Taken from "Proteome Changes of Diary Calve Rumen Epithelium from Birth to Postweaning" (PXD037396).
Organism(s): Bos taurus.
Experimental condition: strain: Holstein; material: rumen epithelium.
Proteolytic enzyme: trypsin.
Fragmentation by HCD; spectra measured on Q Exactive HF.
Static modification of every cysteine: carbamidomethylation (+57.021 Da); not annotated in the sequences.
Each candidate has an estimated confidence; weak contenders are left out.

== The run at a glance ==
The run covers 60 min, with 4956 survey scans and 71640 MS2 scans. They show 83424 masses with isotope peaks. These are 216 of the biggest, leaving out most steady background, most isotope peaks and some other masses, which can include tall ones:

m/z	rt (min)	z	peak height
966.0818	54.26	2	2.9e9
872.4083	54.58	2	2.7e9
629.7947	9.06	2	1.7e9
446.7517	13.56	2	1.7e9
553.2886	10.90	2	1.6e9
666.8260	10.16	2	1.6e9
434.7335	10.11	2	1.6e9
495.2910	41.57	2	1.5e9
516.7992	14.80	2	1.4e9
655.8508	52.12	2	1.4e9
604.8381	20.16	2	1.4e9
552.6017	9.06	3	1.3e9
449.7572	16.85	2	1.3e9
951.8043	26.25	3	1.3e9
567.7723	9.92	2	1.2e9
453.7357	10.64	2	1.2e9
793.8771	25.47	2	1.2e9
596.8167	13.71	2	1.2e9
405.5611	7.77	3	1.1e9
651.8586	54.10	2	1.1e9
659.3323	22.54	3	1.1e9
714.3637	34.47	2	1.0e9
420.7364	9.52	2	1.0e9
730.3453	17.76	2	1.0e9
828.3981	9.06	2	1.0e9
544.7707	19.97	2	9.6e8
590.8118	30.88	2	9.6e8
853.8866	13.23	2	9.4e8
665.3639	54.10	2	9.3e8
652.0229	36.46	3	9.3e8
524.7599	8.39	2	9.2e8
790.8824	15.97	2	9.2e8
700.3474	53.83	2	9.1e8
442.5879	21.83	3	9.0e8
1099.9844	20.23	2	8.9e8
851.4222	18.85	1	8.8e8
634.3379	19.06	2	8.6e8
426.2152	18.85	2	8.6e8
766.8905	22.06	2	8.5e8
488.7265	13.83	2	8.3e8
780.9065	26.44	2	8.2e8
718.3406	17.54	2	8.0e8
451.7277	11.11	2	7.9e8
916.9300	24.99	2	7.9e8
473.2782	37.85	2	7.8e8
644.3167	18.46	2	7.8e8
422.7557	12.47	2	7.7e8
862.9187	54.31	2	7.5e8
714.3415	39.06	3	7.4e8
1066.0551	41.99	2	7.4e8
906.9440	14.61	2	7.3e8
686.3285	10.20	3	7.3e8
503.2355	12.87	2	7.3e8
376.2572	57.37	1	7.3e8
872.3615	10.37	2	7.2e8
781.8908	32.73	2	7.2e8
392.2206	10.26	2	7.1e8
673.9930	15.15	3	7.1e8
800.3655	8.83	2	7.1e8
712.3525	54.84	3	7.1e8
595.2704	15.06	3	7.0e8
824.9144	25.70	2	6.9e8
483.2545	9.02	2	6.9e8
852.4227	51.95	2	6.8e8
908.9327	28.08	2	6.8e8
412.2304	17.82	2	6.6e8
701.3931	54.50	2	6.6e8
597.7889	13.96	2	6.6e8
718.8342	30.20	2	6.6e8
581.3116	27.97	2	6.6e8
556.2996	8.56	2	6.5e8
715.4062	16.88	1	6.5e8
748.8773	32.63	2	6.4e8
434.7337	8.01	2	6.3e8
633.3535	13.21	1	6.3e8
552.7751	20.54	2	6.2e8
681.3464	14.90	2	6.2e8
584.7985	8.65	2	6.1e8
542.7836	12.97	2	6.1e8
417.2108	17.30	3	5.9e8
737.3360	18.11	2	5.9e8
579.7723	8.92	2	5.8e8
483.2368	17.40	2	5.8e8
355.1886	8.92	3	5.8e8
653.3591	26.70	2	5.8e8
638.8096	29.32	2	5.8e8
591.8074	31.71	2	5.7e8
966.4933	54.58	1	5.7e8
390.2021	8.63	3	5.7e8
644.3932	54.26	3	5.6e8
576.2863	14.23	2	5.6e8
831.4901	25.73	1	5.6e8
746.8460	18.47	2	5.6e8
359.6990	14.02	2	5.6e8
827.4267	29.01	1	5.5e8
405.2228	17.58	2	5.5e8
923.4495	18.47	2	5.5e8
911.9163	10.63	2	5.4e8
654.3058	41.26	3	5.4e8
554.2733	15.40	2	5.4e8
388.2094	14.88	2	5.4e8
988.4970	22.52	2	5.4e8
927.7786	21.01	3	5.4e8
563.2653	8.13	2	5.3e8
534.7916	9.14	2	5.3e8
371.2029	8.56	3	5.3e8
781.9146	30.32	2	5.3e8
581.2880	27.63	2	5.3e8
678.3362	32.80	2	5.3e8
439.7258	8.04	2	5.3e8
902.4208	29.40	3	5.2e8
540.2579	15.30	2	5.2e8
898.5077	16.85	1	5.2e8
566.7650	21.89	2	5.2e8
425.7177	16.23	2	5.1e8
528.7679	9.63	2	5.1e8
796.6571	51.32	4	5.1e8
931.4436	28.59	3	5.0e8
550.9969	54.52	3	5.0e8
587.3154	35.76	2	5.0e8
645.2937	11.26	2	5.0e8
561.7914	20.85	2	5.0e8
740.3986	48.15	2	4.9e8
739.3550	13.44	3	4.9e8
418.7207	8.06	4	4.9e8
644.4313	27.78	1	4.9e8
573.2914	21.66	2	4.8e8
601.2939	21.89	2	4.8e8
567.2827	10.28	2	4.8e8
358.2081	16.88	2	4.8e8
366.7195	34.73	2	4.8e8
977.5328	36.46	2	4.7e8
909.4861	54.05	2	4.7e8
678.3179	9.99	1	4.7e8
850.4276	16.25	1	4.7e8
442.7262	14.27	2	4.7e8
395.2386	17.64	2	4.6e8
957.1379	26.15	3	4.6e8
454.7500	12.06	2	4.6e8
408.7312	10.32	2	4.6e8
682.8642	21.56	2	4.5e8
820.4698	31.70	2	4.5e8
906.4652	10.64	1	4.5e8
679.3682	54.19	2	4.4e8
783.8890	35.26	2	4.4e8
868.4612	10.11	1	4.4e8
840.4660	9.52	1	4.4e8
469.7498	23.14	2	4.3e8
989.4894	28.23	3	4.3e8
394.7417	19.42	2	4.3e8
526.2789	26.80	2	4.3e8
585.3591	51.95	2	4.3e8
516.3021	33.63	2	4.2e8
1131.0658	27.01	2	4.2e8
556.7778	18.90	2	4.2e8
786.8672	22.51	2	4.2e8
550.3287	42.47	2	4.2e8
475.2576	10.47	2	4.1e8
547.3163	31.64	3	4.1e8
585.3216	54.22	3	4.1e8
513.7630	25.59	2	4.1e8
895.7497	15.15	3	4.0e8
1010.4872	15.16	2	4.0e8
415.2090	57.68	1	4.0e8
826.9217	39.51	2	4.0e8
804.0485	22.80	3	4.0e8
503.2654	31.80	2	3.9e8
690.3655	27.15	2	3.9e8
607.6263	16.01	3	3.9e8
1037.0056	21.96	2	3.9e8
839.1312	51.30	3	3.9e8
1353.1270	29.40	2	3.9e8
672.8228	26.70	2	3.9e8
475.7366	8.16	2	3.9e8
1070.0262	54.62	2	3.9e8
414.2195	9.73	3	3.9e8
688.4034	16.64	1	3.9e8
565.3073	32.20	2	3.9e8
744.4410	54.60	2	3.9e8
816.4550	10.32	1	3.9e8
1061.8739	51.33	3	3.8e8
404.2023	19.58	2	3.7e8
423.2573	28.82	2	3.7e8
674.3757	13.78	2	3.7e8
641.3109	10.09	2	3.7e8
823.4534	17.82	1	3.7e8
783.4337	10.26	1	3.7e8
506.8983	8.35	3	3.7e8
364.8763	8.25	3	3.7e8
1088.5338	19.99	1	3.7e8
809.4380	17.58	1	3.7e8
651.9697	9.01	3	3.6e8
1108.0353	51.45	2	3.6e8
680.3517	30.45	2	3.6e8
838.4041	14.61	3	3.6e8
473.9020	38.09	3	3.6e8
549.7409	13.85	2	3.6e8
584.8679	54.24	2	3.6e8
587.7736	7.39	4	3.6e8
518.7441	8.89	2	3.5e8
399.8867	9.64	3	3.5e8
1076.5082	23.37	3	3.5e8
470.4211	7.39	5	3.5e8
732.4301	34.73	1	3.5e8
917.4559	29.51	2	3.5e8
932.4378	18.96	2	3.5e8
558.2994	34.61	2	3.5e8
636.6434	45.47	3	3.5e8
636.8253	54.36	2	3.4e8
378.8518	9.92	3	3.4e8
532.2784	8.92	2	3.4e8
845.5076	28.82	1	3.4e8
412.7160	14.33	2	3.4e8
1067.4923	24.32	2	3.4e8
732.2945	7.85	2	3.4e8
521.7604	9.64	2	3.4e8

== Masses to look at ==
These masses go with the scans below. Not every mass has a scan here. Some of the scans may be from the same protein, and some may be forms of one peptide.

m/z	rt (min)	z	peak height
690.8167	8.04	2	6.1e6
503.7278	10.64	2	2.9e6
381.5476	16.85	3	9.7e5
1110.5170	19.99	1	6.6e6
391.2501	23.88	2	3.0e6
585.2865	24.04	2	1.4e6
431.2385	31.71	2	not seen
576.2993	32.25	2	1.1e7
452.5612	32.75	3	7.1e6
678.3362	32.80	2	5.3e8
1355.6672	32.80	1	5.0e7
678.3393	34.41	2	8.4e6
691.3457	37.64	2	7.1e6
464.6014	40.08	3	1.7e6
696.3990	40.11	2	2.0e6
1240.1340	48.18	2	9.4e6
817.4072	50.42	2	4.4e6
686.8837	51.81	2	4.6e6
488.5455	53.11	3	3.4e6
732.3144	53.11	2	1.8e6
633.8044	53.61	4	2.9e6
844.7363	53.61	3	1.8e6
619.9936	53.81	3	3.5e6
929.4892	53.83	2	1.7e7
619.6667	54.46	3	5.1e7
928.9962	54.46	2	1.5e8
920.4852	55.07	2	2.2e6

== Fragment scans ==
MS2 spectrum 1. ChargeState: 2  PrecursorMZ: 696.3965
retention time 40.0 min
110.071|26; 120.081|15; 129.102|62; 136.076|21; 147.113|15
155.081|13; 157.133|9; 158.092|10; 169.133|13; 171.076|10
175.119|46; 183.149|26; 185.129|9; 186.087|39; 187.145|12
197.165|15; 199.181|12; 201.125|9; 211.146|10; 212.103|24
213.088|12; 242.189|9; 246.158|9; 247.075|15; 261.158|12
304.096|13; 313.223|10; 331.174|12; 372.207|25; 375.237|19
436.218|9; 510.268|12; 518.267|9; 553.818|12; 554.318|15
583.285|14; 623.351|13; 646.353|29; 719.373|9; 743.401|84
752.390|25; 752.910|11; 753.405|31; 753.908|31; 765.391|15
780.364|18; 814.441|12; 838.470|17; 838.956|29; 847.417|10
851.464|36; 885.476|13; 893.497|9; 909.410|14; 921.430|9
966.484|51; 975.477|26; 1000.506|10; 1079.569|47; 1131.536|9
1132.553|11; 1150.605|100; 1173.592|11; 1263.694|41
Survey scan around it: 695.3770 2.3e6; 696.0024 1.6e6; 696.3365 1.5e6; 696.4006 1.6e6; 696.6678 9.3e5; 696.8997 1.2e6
Explained peaks:
175.119,y1+ +R
510.268,y4+ +ATY
623.351,y5+ +I
752.390,y6+ +E
851.464,y7+ +V
966.484,y8+ +D
1079.569,y9+ +L
1150.605,y10+ +A
1263.694,y11+ +L
242.189,b2+ +KL
313.223,b3+ +A
158.092,y1-NH3+
136.076,imm(Y)
Peptide call: KLALDVEIATYR - 99%
Source protein: Keratin, type II cytoskeletal 5 (KRT5, Q5XQN5) (or a close relative)

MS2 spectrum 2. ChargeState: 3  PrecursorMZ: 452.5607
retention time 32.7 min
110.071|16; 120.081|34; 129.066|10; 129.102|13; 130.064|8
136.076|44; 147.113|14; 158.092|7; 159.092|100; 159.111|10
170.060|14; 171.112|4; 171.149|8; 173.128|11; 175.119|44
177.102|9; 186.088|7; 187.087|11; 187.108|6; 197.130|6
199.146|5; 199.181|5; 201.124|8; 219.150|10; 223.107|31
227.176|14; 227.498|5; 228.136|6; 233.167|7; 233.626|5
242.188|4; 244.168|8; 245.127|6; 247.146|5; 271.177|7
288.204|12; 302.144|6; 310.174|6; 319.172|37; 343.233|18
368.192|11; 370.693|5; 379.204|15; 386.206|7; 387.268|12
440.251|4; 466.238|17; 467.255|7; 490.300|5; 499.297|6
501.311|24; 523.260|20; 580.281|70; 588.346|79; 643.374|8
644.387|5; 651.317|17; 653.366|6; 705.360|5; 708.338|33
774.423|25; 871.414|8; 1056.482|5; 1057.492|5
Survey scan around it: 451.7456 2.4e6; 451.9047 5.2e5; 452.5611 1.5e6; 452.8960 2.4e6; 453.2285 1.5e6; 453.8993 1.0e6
Explained peaks:
175.119,y1+ +R
319.172,y3+ +GS
466.238,y4+ +F
233.626,y4++
523.260,y5+ +G
580.281,y6+ +G
651.317,y7+ +A
708.338,y8+ +G
871.414,y9+ +Y
1056.482,y12+ +GGA
187.108,b2+ +VS
705.360,b8+
158.092,y1-NH3+
245.127,y2-NH3+
302.144,y3-NH3+
467.255,b6-H2O+
159.111,a2+
186.088,internal-GGA
120.081,imm(F)
136.076,imm(Y)
1057.492,y12+ M+1
Peptide call: VSLGGAYGAGGFGSR - 99%
Source protein: Keratin, type II cytoskeletal 5 (KRT5, Q5XQN5) (or a close relative)

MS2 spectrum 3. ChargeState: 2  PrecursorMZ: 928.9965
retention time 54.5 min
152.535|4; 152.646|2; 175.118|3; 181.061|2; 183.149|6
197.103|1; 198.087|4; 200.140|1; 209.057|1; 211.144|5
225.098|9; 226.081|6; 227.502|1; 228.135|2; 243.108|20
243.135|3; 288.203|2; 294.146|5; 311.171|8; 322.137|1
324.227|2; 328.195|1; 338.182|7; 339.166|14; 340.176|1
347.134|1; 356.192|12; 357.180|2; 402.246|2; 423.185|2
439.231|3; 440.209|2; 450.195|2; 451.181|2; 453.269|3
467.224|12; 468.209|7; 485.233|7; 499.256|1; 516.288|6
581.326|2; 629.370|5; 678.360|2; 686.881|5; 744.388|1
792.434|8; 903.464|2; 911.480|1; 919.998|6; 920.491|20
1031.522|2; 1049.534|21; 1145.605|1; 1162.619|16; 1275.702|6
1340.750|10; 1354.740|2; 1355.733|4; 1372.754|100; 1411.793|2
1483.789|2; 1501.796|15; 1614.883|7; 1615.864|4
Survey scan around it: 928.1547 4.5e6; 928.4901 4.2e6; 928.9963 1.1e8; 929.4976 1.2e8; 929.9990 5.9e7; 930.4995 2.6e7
Explained peaks:
175.118,y1+ +R
288.203,y2+ +L
402.246,y3+ +N
516.288,y4+ +N
629.370,y5+ +I
792.434,y6+ +Y
920.491,y7+ +Q
1049.534,y8+ +E
1162.619,y9+ +L
1275.702,y10+ +L
1372.754,y11+ +P
686.881,y11++
1501.796,y12+ +E
1614.883,y13+ +L
243.108,b2+ +QN
356.192,b3+ +L
485.233,b4+ +E
499.256,y4-NH3+
903.464,y7-NH3+
1031.522,y8-H2O+
1354.740,y11-H2O+
1355.733,y11-NH3+
1483.789,y12-H2O+
225.098,b2-H2O+
226.081,b2-NH3+
338.182,b3-H2O+
339.166,b3-NH3+
467.224,b4-H2O+
468.209,b4-NH3+
328.195,a3+
919.998,prec-H2O++
183.149,internal-PL-CO
200.140,internal-NL-CO
211.144,internal-PL
228.135,internal-NL
243.135,internal-LE
324.227,internal-PLL
453.269,internal-LEPL
581.326,internal-PLLEQ
744.388,internal-PLLEQY
Peptide call: QNLEPLLEQYINNLR - 99%
Source protein: Keratin, type II cytoskeletal 5 (KRT5, Q5XQN5) (or a close relative)

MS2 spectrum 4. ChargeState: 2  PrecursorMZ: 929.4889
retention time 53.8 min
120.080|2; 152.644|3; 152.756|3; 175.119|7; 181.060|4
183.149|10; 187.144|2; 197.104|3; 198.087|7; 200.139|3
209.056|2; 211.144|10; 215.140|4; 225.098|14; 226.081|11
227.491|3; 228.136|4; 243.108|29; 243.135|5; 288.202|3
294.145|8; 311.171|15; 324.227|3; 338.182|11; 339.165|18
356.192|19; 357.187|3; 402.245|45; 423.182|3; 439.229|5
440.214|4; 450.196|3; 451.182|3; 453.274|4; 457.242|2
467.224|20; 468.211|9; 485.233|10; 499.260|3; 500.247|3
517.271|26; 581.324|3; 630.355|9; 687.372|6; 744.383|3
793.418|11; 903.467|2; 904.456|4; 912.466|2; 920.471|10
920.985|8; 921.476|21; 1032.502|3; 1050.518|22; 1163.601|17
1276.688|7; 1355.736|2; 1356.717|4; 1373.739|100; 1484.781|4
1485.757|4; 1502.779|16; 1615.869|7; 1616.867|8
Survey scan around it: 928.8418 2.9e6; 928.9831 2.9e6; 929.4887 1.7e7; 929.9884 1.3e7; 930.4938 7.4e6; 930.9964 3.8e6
Relative to scan 3, this peptide measures about 0.98 Da heavier. Shared peaks include that scan's b2+, b3+, b4+, y1+, y2+ and y3+. Shifted by that mass: scan 3's y4+ to 517.271, y5+ to 630.355, y6+ to 793.418, y7+ to 921.476, y8+ to 1050.518.
Explained peaks:
175.119,y1+ +R
288.202,y2+ +L
402.245,y3+ +N
517.271,y4+ +N[+0.9840]
630.355,y5+ +I
793.418,y6+ +Y
921.476,y7+ +Q
1050.518,y8+ +E
1163.601,y9+ +L
1276.688,y10+ +L
1373.739,y11+ +P
687.372,y11++
1502.779,y12+ +E
1615.869,y13+ +L
243.108,b2+ +QN
356.192,b3+ +L
485.233,b4+ +E
499.260,y4-H2O+
500.247,y4-NH3+
904.456,y7-NH3+
1032.502,y8-H2O+
1355.736,y11-H2O+
1356.717,y11-NH3+
1484.781,y12-H2O+
1485.757,y12-NH3+
225.098,b2-H2O+
226.081,b2-NH3+
338.182,b3-H2O+
339.165,b3-NH3+
467.224,b4-H2O+
468.211,b4-NH3+
457.242,a4+
183.149,internal-PL-CO
200.139,internal-NL-CO
211.144,internal-PL
215.140,internal-LE-CO
228.136,internal-NL
243.135,internal-LE
324.227,internal-PLL
581.324,internal-PLLEQ
1616.867,y13+ M+1
Peptide call: QNLEPLLEQYIN[+0.9840]NLR - 98%
Source protein: Keratin, type II cytoskeletal 5 (KRT5, Q5XQN5) (or a close relative)

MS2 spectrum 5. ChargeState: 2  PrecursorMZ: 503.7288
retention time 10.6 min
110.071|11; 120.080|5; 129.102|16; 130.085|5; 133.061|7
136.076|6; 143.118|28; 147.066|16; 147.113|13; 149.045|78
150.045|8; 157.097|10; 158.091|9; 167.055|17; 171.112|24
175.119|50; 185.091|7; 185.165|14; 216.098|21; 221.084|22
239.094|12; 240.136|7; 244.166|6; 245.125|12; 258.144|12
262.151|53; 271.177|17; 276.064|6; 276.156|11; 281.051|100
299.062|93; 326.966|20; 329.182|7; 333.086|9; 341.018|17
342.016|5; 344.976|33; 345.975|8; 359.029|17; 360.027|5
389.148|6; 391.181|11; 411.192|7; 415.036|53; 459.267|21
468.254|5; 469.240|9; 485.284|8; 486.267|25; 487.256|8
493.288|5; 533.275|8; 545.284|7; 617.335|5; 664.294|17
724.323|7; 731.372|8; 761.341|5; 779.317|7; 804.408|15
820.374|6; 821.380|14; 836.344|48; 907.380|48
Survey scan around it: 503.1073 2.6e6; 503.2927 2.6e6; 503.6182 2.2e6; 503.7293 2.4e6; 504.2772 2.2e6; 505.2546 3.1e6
Explained peaks:
147.113,y1+ +K
276.156,y2+ +E
391.181,y3+ +D
664.294,y5+ +CL
779.317,y6+ +D
836.344,y7+ +G
907.380,y8+ +A
171.112,b2+ +VA
129.102,y1-H2O+
130.085,y1-NH3+
258.144,y2-H2O+
143.118,a2+
Peptide call: VAGDCLDEK - 99%
Source protein: Leucine-rich repeat-containing protein 59 (LRRC59, Q5E9X4)

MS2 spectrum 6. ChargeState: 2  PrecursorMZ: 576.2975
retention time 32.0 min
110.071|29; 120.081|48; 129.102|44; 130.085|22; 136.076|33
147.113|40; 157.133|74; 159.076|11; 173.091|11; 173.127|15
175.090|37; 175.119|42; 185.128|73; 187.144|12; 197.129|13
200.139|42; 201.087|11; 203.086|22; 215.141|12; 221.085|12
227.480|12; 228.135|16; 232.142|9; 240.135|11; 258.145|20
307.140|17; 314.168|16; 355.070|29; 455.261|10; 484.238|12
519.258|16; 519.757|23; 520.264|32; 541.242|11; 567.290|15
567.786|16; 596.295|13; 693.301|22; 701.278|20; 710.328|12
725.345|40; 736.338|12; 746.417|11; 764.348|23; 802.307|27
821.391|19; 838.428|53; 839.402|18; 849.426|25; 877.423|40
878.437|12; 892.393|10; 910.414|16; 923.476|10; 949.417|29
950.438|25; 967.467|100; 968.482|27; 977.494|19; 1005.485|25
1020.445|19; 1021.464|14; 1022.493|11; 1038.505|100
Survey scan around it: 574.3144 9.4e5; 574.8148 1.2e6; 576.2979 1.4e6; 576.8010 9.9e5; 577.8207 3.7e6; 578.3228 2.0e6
Explained peaks:
147.113,y1+ +K
596.295,y5+
725.345,y6+ +E
838.428,y7+ +L
967.467,y8+ +E
484.238,y8++
1038.505,y9+ +A
519.757,y9++
185.128,b2+ +LA
314.168,b3+ +E
693.301,b6+ +LED[+21.9819]
764.348,b7+ +A
877.423,b8+ +L
1005.485,b9+ +Q
129.102,y1-H2O+
130.085,y1-NH3+
258.145,y2-NH3+
821.391,y7-NH3+
950.438,y8-NH3+
157.133,a2+
849.426,a8+
977.494,a9+
567.290,prec-H2O++
567.786,prec-NH3++
173.091,internal-AE-CO
201.087,internal-AE
Peptide call: LAELEDALQK, carrying a sodium ion in place of a proton (+21.982 Da) at an undetermined site - 90%
Source protein: Keratin, type II cytoskeletal 5 (KRT5, Q5XQN5) (or a close relative)

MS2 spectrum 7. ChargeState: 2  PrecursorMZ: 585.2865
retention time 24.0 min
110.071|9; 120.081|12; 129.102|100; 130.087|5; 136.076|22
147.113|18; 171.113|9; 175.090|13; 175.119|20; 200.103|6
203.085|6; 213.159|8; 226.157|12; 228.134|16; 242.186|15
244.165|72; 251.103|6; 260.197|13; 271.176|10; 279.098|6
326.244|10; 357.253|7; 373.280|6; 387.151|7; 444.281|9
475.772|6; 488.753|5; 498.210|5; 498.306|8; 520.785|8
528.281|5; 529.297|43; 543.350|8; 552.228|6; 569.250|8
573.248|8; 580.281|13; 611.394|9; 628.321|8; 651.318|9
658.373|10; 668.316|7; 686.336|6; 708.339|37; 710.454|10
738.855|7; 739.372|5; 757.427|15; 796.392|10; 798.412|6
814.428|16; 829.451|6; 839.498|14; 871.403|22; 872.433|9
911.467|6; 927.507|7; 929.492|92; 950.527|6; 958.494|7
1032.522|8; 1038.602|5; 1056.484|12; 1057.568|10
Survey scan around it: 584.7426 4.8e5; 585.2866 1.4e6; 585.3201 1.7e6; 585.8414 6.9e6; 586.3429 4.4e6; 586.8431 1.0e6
Against scan 2, the neutral mass is about 186.10 Da lighter. Shared peaks include that scan's y1+, y6+, y7+, y8+, y9+ and y12+.
Explained peaks:
175.119,y1+ +R
580.281,y6+
651.318,y7+ +A
708.339,y8+ +G
871.403,y9+ +Y
1056.484,y12+ +GGA
171.113,b2+ +LG
228.134,b3+ +G
120.081,imm(F)
136.076,imm(Y)
Peptide call: LGGAYGAGGFGSR - 99%
Source protein: Keratin, type II cytoskeletal 5 (KRT5, Q5XQN5) (or a close relative)

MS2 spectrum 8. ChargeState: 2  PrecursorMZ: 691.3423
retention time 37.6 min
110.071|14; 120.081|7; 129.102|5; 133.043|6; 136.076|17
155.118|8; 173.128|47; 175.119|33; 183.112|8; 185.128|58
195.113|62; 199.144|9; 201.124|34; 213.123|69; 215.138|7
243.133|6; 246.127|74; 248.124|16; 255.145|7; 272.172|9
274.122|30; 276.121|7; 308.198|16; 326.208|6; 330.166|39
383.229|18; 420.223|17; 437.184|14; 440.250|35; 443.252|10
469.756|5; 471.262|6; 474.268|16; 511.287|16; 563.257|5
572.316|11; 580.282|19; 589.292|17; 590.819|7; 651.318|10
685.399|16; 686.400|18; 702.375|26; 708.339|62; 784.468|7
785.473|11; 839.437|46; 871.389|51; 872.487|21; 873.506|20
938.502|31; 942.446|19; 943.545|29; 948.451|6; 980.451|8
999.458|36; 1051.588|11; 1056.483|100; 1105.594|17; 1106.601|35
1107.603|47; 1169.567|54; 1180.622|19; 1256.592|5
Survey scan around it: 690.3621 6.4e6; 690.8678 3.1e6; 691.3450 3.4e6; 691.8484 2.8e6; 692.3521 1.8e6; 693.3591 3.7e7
Compared with scan 2, this peptide measures about 26.01 Da heavier. Shared peaks include scan 2's y1+, y6+, y7+, y8+ and y12+. Moved by the same mass: that scan's b2+ to 213.123.
Explained peaks:
175.119,y1+ +R
580.282,y6+
651.318,y7+ +A
708.339,y8+ +G
942.446,y10+ +AY
999.458,y11+ +G
1056.483,y12+ +G
1169.567,y13+ +L
1256.592,y14+ +S
213.123,b2+ +[+26.0157]-VS
326.208,b3+ +L
383.229,b4+ +G
440.250,b5+ +G
511.287,b6+ +A
563.257,y6-NH3+
195.113,b2-H2O+
308.198,b3-H2O+
185.128,a2+
173.128,internal-SL-CO
183.112,internal-SL-H2O
201.124,internal-SL
120.081,imm(F)
136.076,imm(Y)
Peptide call: [+26.0157]-VSLGGAYGAGGFGSR - 90%
Source protein: Keratin, type II cytoskeletal 5 (KRT5, Q5XQN5) (or a close relative)

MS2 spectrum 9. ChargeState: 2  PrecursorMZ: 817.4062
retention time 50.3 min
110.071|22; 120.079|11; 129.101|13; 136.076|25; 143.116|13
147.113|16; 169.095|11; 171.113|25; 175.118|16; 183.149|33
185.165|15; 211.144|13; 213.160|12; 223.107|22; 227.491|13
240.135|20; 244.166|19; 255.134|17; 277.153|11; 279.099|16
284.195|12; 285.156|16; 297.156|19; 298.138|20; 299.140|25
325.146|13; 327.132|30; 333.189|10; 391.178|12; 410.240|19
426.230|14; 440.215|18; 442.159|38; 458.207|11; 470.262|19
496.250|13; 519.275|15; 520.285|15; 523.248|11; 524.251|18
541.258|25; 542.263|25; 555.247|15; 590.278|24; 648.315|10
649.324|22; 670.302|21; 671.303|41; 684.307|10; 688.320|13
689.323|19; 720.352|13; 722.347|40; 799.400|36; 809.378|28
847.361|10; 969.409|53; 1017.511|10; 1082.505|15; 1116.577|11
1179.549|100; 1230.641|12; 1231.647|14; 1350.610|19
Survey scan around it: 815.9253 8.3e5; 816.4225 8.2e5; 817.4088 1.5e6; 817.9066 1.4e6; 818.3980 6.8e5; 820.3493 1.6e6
Explained peaks:
147.113,y1+ +K
333.189,y2+ +W
496.250,y3+ +Y
722.347,y5+ +PE
809.378,y6+ +S
969.409,y7+ +C
1082.505,y8+ +I
1179.549,y9+ +P
590.278,y9++
1350.610,y11+ +GN
171.113,b2+ +GL
284.195,b3+ +L
129.101,y1-H2O+
143.116,a2+
285.156,internal-LGN
458.207,internal-PICS
136.076,imm(Y)
Peptide call: GLLGNPICSPEYWK - 99%
Source protein: Prostaglandin G/H synthase 1 (PTGS1, O62664)

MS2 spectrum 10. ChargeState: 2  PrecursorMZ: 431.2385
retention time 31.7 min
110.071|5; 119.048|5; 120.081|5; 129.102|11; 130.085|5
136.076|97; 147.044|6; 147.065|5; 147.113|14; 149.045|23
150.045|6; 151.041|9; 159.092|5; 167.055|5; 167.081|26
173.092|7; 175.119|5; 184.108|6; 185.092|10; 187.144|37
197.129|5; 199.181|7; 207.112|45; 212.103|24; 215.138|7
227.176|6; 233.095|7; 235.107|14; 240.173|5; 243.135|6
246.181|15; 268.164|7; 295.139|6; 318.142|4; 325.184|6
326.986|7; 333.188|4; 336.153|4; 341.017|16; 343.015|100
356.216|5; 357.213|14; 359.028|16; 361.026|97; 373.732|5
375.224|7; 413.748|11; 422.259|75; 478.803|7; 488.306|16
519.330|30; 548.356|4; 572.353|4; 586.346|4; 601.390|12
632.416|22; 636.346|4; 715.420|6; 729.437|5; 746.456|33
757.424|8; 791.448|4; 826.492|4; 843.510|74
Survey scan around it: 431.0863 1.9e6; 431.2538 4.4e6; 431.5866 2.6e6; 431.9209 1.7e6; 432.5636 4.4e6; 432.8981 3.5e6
Explained peaks:
147.113,y1+ +K
246.181,y2+ +V
375.224,y3+ +E
488.306,y4+ +L
601.390,y5+ +L
129.102,y1-H2O+
130.085,y1-NH3+
357.213,y3-H2O+
233.095,a2+
Peptide call: EMLLEVK - 90%
Source protein: hexokinase (HK1, A0A3Q1M0F0)

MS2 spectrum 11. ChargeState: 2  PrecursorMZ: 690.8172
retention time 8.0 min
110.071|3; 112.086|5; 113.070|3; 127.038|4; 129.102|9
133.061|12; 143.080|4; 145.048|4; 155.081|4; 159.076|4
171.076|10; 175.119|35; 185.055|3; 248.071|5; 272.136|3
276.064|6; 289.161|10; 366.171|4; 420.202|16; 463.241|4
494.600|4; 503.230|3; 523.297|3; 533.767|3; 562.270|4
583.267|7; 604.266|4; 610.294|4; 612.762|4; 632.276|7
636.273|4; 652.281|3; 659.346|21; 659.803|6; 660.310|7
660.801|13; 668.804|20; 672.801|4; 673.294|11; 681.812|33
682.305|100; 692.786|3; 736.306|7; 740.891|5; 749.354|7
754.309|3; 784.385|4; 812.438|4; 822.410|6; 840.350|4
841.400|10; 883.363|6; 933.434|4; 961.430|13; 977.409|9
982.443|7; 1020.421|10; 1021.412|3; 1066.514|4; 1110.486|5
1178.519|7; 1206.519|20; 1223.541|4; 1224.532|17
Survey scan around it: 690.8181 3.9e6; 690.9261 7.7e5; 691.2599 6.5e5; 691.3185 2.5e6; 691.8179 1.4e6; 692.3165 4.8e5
Explained peaks: none made
Peptide call: none found

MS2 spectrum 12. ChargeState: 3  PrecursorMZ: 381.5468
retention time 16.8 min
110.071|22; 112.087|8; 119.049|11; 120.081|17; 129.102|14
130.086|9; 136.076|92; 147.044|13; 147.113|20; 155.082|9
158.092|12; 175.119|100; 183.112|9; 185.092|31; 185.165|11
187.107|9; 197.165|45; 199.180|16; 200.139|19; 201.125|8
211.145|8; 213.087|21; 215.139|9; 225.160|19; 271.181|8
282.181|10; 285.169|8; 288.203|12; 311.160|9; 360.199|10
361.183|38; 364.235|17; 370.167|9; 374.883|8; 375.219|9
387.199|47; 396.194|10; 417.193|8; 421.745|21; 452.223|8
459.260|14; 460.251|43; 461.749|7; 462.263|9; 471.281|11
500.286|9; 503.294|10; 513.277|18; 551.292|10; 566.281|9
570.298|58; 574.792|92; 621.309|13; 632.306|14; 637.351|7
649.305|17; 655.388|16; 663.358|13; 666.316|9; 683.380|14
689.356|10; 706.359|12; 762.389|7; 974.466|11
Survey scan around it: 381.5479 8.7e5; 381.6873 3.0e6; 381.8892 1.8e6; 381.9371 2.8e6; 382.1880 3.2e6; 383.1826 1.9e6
Explained peaks:
175.119,y1+ +R
361.183,y3+ +GE
460.251,y4+ +V
285.169,b2+ +RQ
513.277,b4+ +LD
570.298,b5+ +G
683.380,b6+ +I
158.092,y1-NH3+
655.388,a6+
112.087,imm(R-NH3)
Peptide call: RQLDGIVGER - 99%
Source protein: Keratin, type II cytoskeletal 5 (KRT5, Q5XQN5) (or a close relative)

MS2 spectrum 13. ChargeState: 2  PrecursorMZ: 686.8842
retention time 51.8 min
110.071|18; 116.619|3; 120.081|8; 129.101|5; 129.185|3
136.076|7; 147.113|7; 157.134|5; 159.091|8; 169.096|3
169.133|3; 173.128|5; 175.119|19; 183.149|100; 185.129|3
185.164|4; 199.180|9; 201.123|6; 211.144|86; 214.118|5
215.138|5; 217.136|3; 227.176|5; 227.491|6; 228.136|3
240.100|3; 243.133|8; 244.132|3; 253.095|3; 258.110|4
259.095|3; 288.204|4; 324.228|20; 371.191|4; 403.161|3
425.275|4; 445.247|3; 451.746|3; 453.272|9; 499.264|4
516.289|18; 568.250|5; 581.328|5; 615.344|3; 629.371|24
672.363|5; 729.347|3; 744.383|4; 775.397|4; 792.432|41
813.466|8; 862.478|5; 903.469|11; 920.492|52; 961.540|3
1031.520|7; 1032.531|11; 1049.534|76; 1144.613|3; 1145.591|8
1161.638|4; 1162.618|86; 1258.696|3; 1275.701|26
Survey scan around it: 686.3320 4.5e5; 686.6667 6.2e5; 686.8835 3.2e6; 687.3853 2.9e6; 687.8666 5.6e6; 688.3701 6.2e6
Compared with scan 3, this peptide measures about 484.22 Da lighter. Recurring here: that scan's y2+, y4+, y5+, y6+, y7+, y8+, y9+ and y10+.
Explained peaks:
175.119,y1+ +R
288.204,y2+ +L
516.289,y4+ +NN
629.371,y5+ +I
792.432,y6+ +Y
920.492,y7+ +Q
1049.534,y8+ +E
1162.618,y9+ +L
1275.701,y10+ +L
211.144,b2+ +PL
324.228,b3+ +L
453.272,b4+ +E
581.328,b5+ +Q
499.264,y4-NH3+
903.469,y7-NH3+
1031.520,y8-H2O+
1144.613,y9-H2O+
1145.591,y9-NH3+
183.149,a2+
425.275,a4+
199.180,internal-LL-CO
215.138,internal-LE-CO
227.176,internal-LL
243.133,internal-LE
258.110,internal-EQ
371.191,internal-LEQ
136.076,imm(Y)
Peptide call: PLLEQYINNLR - 99%
Source protein: Keratin, type II cytoskeletal 5 (KRT5, Q5XQN5) (or a close relative)

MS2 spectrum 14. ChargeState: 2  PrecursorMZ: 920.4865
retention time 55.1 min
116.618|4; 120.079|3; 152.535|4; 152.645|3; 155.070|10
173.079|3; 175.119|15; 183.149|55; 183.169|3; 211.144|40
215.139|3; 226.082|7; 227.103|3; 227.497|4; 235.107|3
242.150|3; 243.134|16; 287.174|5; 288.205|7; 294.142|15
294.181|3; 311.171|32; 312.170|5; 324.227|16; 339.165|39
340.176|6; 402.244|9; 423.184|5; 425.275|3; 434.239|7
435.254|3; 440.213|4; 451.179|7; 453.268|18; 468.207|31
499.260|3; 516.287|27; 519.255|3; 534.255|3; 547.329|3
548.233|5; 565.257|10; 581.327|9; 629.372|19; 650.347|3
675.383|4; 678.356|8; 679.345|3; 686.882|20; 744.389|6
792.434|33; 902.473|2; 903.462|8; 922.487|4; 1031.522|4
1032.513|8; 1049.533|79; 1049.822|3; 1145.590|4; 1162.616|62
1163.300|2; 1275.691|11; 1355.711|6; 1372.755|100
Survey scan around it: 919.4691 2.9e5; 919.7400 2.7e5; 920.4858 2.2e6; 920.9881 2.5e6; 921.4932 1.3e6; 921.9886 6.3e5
Against scan 3, this peptide measures about 17.02 Da lighter. Recurring here: scan 3's y4+, y5+, y6+, y8+, y9+, y10+, y11+ and y11++. Moved by the same mass: scan 3's b2+ to 226.082, b3+ to 339.165, b4+ to 468.207.
Explained peaks:
175.119,y1+ +R
288.205,y2+ +L
402.244,y3+ +N
516.287,y4+ +N
629.372,y5+ +I
792.434,y6+ +Y
1049.533,y8+ +EQ
1162.616,y9+ +L
1275.691,y10+ +L
1372.755,y11+ +P
686.882,y11++
226.082,b2+ +[-17.0265]-QN
339.165,b3+ +L
468.207,b4+ +E
565.257,b5+ +P
499.260,y4-NH3+
1032.513,y8-NH3+
1145.590,y9-NH3+
451.179,b4-NH3+
548.233,b5-NH3+
311.171,a3+
440.213,a4+
183.149,internal-PL-CO
211.144,internal-PL
215.139,internal-LE-CO
227.103,internal-EP
243.134,internal-LE
324.227,internal-PLL
453.268,internal-LEPL
519.255,internal-QYIN
534.255,internal-LEQY
581.327,internal-PLLEQ
744.389,internal-PLLEQY
Peptide call: [-17.0265]-QNLEPLLEQYINNLR - 99%
Source protein: Keratin, type II cytoskeletal 5 (KRT5, Q5XQN5) (or a close relative)

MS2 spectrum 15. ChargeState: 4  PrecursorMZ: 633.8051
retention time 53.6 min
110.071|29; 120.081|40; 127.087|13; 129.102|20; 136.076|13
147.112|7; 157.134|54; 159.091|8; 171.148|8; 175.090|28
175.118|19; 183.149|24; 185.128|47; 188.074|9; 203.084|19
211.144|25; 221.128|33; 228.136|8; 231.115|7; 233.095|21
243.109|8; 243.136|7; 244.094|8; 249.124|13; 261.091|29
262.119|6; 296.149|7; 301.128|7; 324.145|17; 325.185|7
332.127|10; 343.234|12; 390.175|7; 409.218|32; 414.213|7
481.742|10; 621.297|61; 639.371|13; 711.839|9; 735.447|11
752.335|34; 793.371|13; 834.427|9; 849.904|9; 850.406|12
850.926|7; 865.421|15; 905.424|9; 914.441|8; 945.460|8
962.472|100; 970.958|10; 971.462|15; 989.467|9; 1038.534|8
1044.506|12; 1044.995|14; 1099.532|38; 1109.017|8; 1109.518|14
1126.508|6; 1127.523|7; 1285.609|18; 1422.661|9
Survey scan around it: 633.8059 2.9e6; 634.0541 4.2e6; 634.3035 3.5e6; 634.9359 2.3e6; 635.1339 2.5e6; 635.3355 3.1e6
Explained peaks:
175.118,y1+ +R
409.218,y3+ +SF
621.297,y5+ +PD
752.335,y6+ +M
865.421,y7+ +L
962.472,y8+ +P
481.742,y8++
1099.532,y9+ +H
1285.609,y10+ +W
1422.661,y11+ +H
711.839,y11++
793.371,y12++ +Y
849.904,y13++ +L
970.958,y15++ +NQ
1109.017,y17++ +EF
185.128,b2+ +IA
905.424,y14-NH3++
157.134,a2+
175.090,internal-AM-CO
183.149,internal-PL-CO
203.084,internal-AM
211.144,internal-PL
233.095,internal-ME-CO
243.109,internal-NQ
261.091,internal-ME
262.119,internal-FN
296.149,internal-HW-CO
301.128,internal-YH
324.145,internal-HW
332.127,internal-AME
390.175,internal-FNQ
414.213,internal-LYH
110.071,imm(H)
120.081,imm(F)
136.076,imm(Y)
159.091,imm(W)
850.406,y13++ M+1
971.462,y15++ M+1
1109.518,y17++ M+1
Peptide call: IAMEFNQLYHWHPLMPDSFR - 99%
Source protein: Prostaglandin G/H synthase 1 (PTGS1, O62664)

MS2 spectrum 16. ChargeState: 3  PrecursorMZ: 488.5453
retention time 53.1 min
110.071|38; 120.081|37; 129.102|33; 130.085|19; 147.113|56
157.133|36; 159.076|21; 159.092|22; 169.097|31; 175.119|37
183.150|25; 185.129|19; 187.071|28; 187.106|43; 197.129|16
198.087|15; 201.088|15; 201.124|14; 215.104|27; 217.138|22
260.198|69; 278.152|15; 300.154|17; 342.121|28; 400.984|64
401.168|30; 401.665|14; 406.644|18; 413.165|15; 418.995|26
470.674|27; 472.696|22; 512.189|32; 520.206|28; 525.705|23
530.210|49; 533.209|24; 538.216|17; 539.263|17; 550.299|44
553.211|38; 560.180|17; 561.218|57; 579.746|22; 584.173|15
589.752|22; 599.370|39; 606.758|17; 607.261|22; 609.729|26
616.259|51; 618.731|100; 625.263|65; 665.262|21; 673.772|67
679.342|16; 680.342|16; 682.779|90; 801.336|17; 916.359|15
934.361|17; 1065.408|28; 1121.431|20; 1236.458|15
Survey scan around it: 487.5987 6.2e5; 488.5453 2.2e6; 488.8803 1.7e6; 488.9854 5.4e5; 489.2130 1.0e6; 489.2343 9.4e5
Explained peaks:
147.113,y1+ +K
278.152,y2+ +M
539.263,y4+ +NF
934.361,y7+ +D[+37.9469]EI
1065.408,y8+ +M
533.209,y8++
589.752,y9++ +L
625.263,y10++ +A
682.779,y11++ +D
215.104,b2+ +VD
129.102,y1-H2O+
130.085,y1-NH3+
916.359,y7-H2O+
616.259,y10-H2O++
673.772,y11-H2O++
187.106,a2+
300.154,internal-DAL
120.081,imm(F)
Peptide call: VDALMDEINFMK and a calcium ion in place of two protons (+37.947 Da), position not fixed by the fragments - 90%
Source protein: Keratin, type II cytoskeletal 5 (KRT5, Q5XQN5) (or a close relative)

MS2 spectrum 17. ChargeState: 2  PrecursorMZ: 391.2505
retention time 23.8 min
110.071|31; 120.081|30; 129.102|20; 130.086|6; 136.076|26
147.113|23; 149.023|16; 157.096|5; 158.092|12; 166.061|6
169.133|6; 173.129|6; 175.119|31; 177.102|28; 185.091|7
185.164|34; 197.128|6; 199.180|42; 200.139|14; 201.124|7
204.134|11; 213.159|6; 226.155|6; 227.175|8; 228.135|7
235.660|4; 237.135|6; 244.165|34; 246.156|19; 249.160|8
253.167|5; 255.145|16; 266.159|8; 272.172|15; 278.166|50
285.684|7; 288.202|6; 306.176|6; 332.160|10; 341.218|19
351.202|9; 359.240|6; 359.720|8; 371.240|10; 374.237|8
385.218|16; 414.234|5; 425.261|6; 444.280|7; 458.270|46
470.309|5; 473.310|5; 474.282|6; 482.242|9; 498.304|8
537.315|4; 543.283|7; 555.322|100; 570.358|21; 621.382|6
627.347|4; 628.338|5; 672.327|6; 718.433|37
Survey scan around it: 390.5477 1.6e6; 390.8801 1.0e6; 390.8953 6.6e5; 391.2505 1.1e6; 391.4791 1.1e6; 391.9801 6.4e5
Explained peaks:
175.119,y1+ +R
272.172,y2+ +P
371.240,y3+ +V
458.270,y4+ +S
555.322,y5+ +P
278.166,y5++
227.175,b2+ +IL
158.092,y1-NH3+
255.145,y2-NH3+
537.315,y5-H2O+
199.180,a2+
Peptide call: ILPSVPR - 95%
Source protein: Prostaglandin G/H synthase 1 (PTGS1, O62664) (or a close relative)

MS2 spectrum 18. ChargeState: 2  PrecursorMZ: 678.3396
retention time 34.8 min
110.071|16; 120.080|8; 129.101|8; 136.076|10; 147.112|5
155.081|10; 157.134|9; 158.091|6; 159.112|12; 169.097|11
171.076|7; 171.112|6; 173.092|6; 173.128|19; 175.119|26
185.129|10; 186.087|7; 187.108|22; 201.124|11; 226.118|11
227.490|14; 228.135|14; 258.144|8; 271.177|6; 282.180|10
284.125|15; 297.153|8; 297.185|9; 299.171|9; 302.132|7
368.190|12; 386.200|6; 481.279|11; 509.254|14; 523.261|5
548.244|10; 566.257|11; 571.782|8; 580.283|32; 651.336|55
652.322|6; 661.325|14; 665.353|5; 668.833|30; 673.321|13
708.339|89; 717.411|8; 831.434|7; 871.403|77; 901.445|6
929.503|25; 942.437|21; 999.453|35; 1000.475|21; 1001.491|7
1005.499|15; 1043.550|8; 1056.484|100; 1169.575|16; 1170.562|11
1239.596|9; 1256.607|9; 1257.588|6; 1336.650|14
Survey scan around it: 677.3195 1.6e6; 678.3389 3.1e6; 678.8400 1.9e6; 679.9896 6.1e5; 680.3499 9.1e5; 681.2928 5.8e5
Same neutral mass as scan 2, in a different charge state, but 2 min later. Shared peaks include scan 2's b2+, y1+, y5+, y6+, y8+, y9+ and y12+.
Explained peaks:
175.119,y1+ +R
523.261,y5+
580.283,y6+ +G
708.339,y8+ +GA
871.403,y9+ +Y
942.437,y10+ +A
999.453,y11+ +G
1056.484,y12+ +G
1169.575,y13+ +L
1256.607,y14+ +S
187.108,b2+ +VS
158.091,y1-NH3+
169.097,b2-H2O+
282.180,b3-H2O+
159.112,a2+
171.112,internal-LG
173.128,internal-SL-CO
186.087,internal-GGA
201.124,internal-SL
228.135,internal-LGG
258.144,internal-SLG
299.171,internal-LGGA
120.080,imm(F)
136.076,imm(Y)
Peptide call: VSLGGAYGAGGFGSR - 99%
Source protein: Keratin, type II cytoskeletal 5 (KRT5, Q5XQN5) (or a close relative)

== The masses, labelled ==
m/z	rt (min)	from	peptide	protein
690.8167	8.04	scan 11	unknown	-
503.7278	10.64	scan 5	VAGDCLDEK	LRRC59
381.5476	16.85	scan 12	RQLDGIVGER	KRT5 (or a close relative)
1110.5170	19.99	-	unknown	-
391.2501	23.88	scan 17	ILPSVPR	PTGS1 (or a close relative)
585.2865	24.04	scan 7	LGGAYGAGGFGSR	KRT5 (or a close relative)
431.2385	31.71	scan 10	EMLLEVK	HK1
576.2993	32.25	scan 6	LAELEDALQK and a sodium ion in place of a proton (+21.982 Da), position not fixed by the fragments	KRT5 (or a close relative)
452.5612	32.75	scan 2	VSLGGAYGAGGFGSR	KRT5 (or a close relative)
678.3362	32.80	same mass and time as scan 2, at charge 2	VSLGGAYGAGGFGSR	KRT5 (or a close relative)
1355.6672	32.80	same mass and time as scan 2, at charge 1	VSLGGAYGAGGFGSR	KRT5 (or a close relative)
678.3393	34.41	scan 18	VSLGGAYGAGGFGSR	KRT5 (or a close relative)
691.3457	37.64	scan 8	[+26.0157]-VSLGGAYGAGGFGSR	KRT5 (or a close relative)
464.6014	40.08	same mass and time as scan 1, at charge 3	KLALDVEIATYR	KRT5 (or a close relative)
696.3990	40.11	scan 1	KLALDVEIATYR	KRT5 (or a close relative)
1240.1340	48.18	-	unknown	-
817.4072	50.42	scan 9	GLLGNPICSPEYWK	PTGS1
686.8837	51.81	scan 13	PLLEQYINNLR	KRT5 (or a close relative)
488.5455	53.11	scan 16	VDALMDEINFMK plus a calcium ion in place of two protons (+37.947 Da), site not determined	KRT5 (or a close relative)
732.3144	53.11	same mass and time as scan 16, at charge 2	VDALMDEINFMK + a calcium ion in place of two protons (+37.947 Da) (site open)	KRT5 (or a close relative)
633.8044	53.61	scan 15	IAMEFNQLYHWHPLMPDSFR	PTGS1
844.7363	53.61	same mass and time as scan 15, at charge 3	IAMEFNQLYHWHPLMPDSFR	PTGS1
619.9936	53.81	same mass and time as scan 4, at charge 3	QNLEPLLEQYIN[+0.9840]NLR	KRT5 (or a close relative)
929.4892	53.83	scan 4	QNLEPLLEQYIN[+0.9840]NLR	KRT5 (or a close relative)
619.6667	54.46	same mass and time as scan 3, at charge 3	QNLEPLLEQYINNLR	KRT5 (or a close relative)
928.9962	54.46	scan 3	QNLEPLLEQYINNLR	KRT5 (or a close relative)
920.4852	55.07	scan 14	[-17.0265]-QNLEPLLEQYINNLR	KRT5 (or a close relative)

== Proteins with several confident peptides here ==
- Scans 1, 2, 3, 4, 6, 7, 8, 12, 13, 14, 16 and 18: 8 peptides of Keratin, type II cytoskeletal 5 (KRT5, Q5XQN5). These scans cover residues 49-63, 214-238, 294-305, 433-442 and 461-472 of its 601 residues. 1 of the peptides could also come from a close relative.
- Scans 9, 15 and 17: 3 peptides of Prostaglandin G/H synthase 1 (PTGS1, O62664). These scans cover residues 151-157, 377-396 and 533-546 of its 600 residues. 1 of the peptides could also come from a close relative.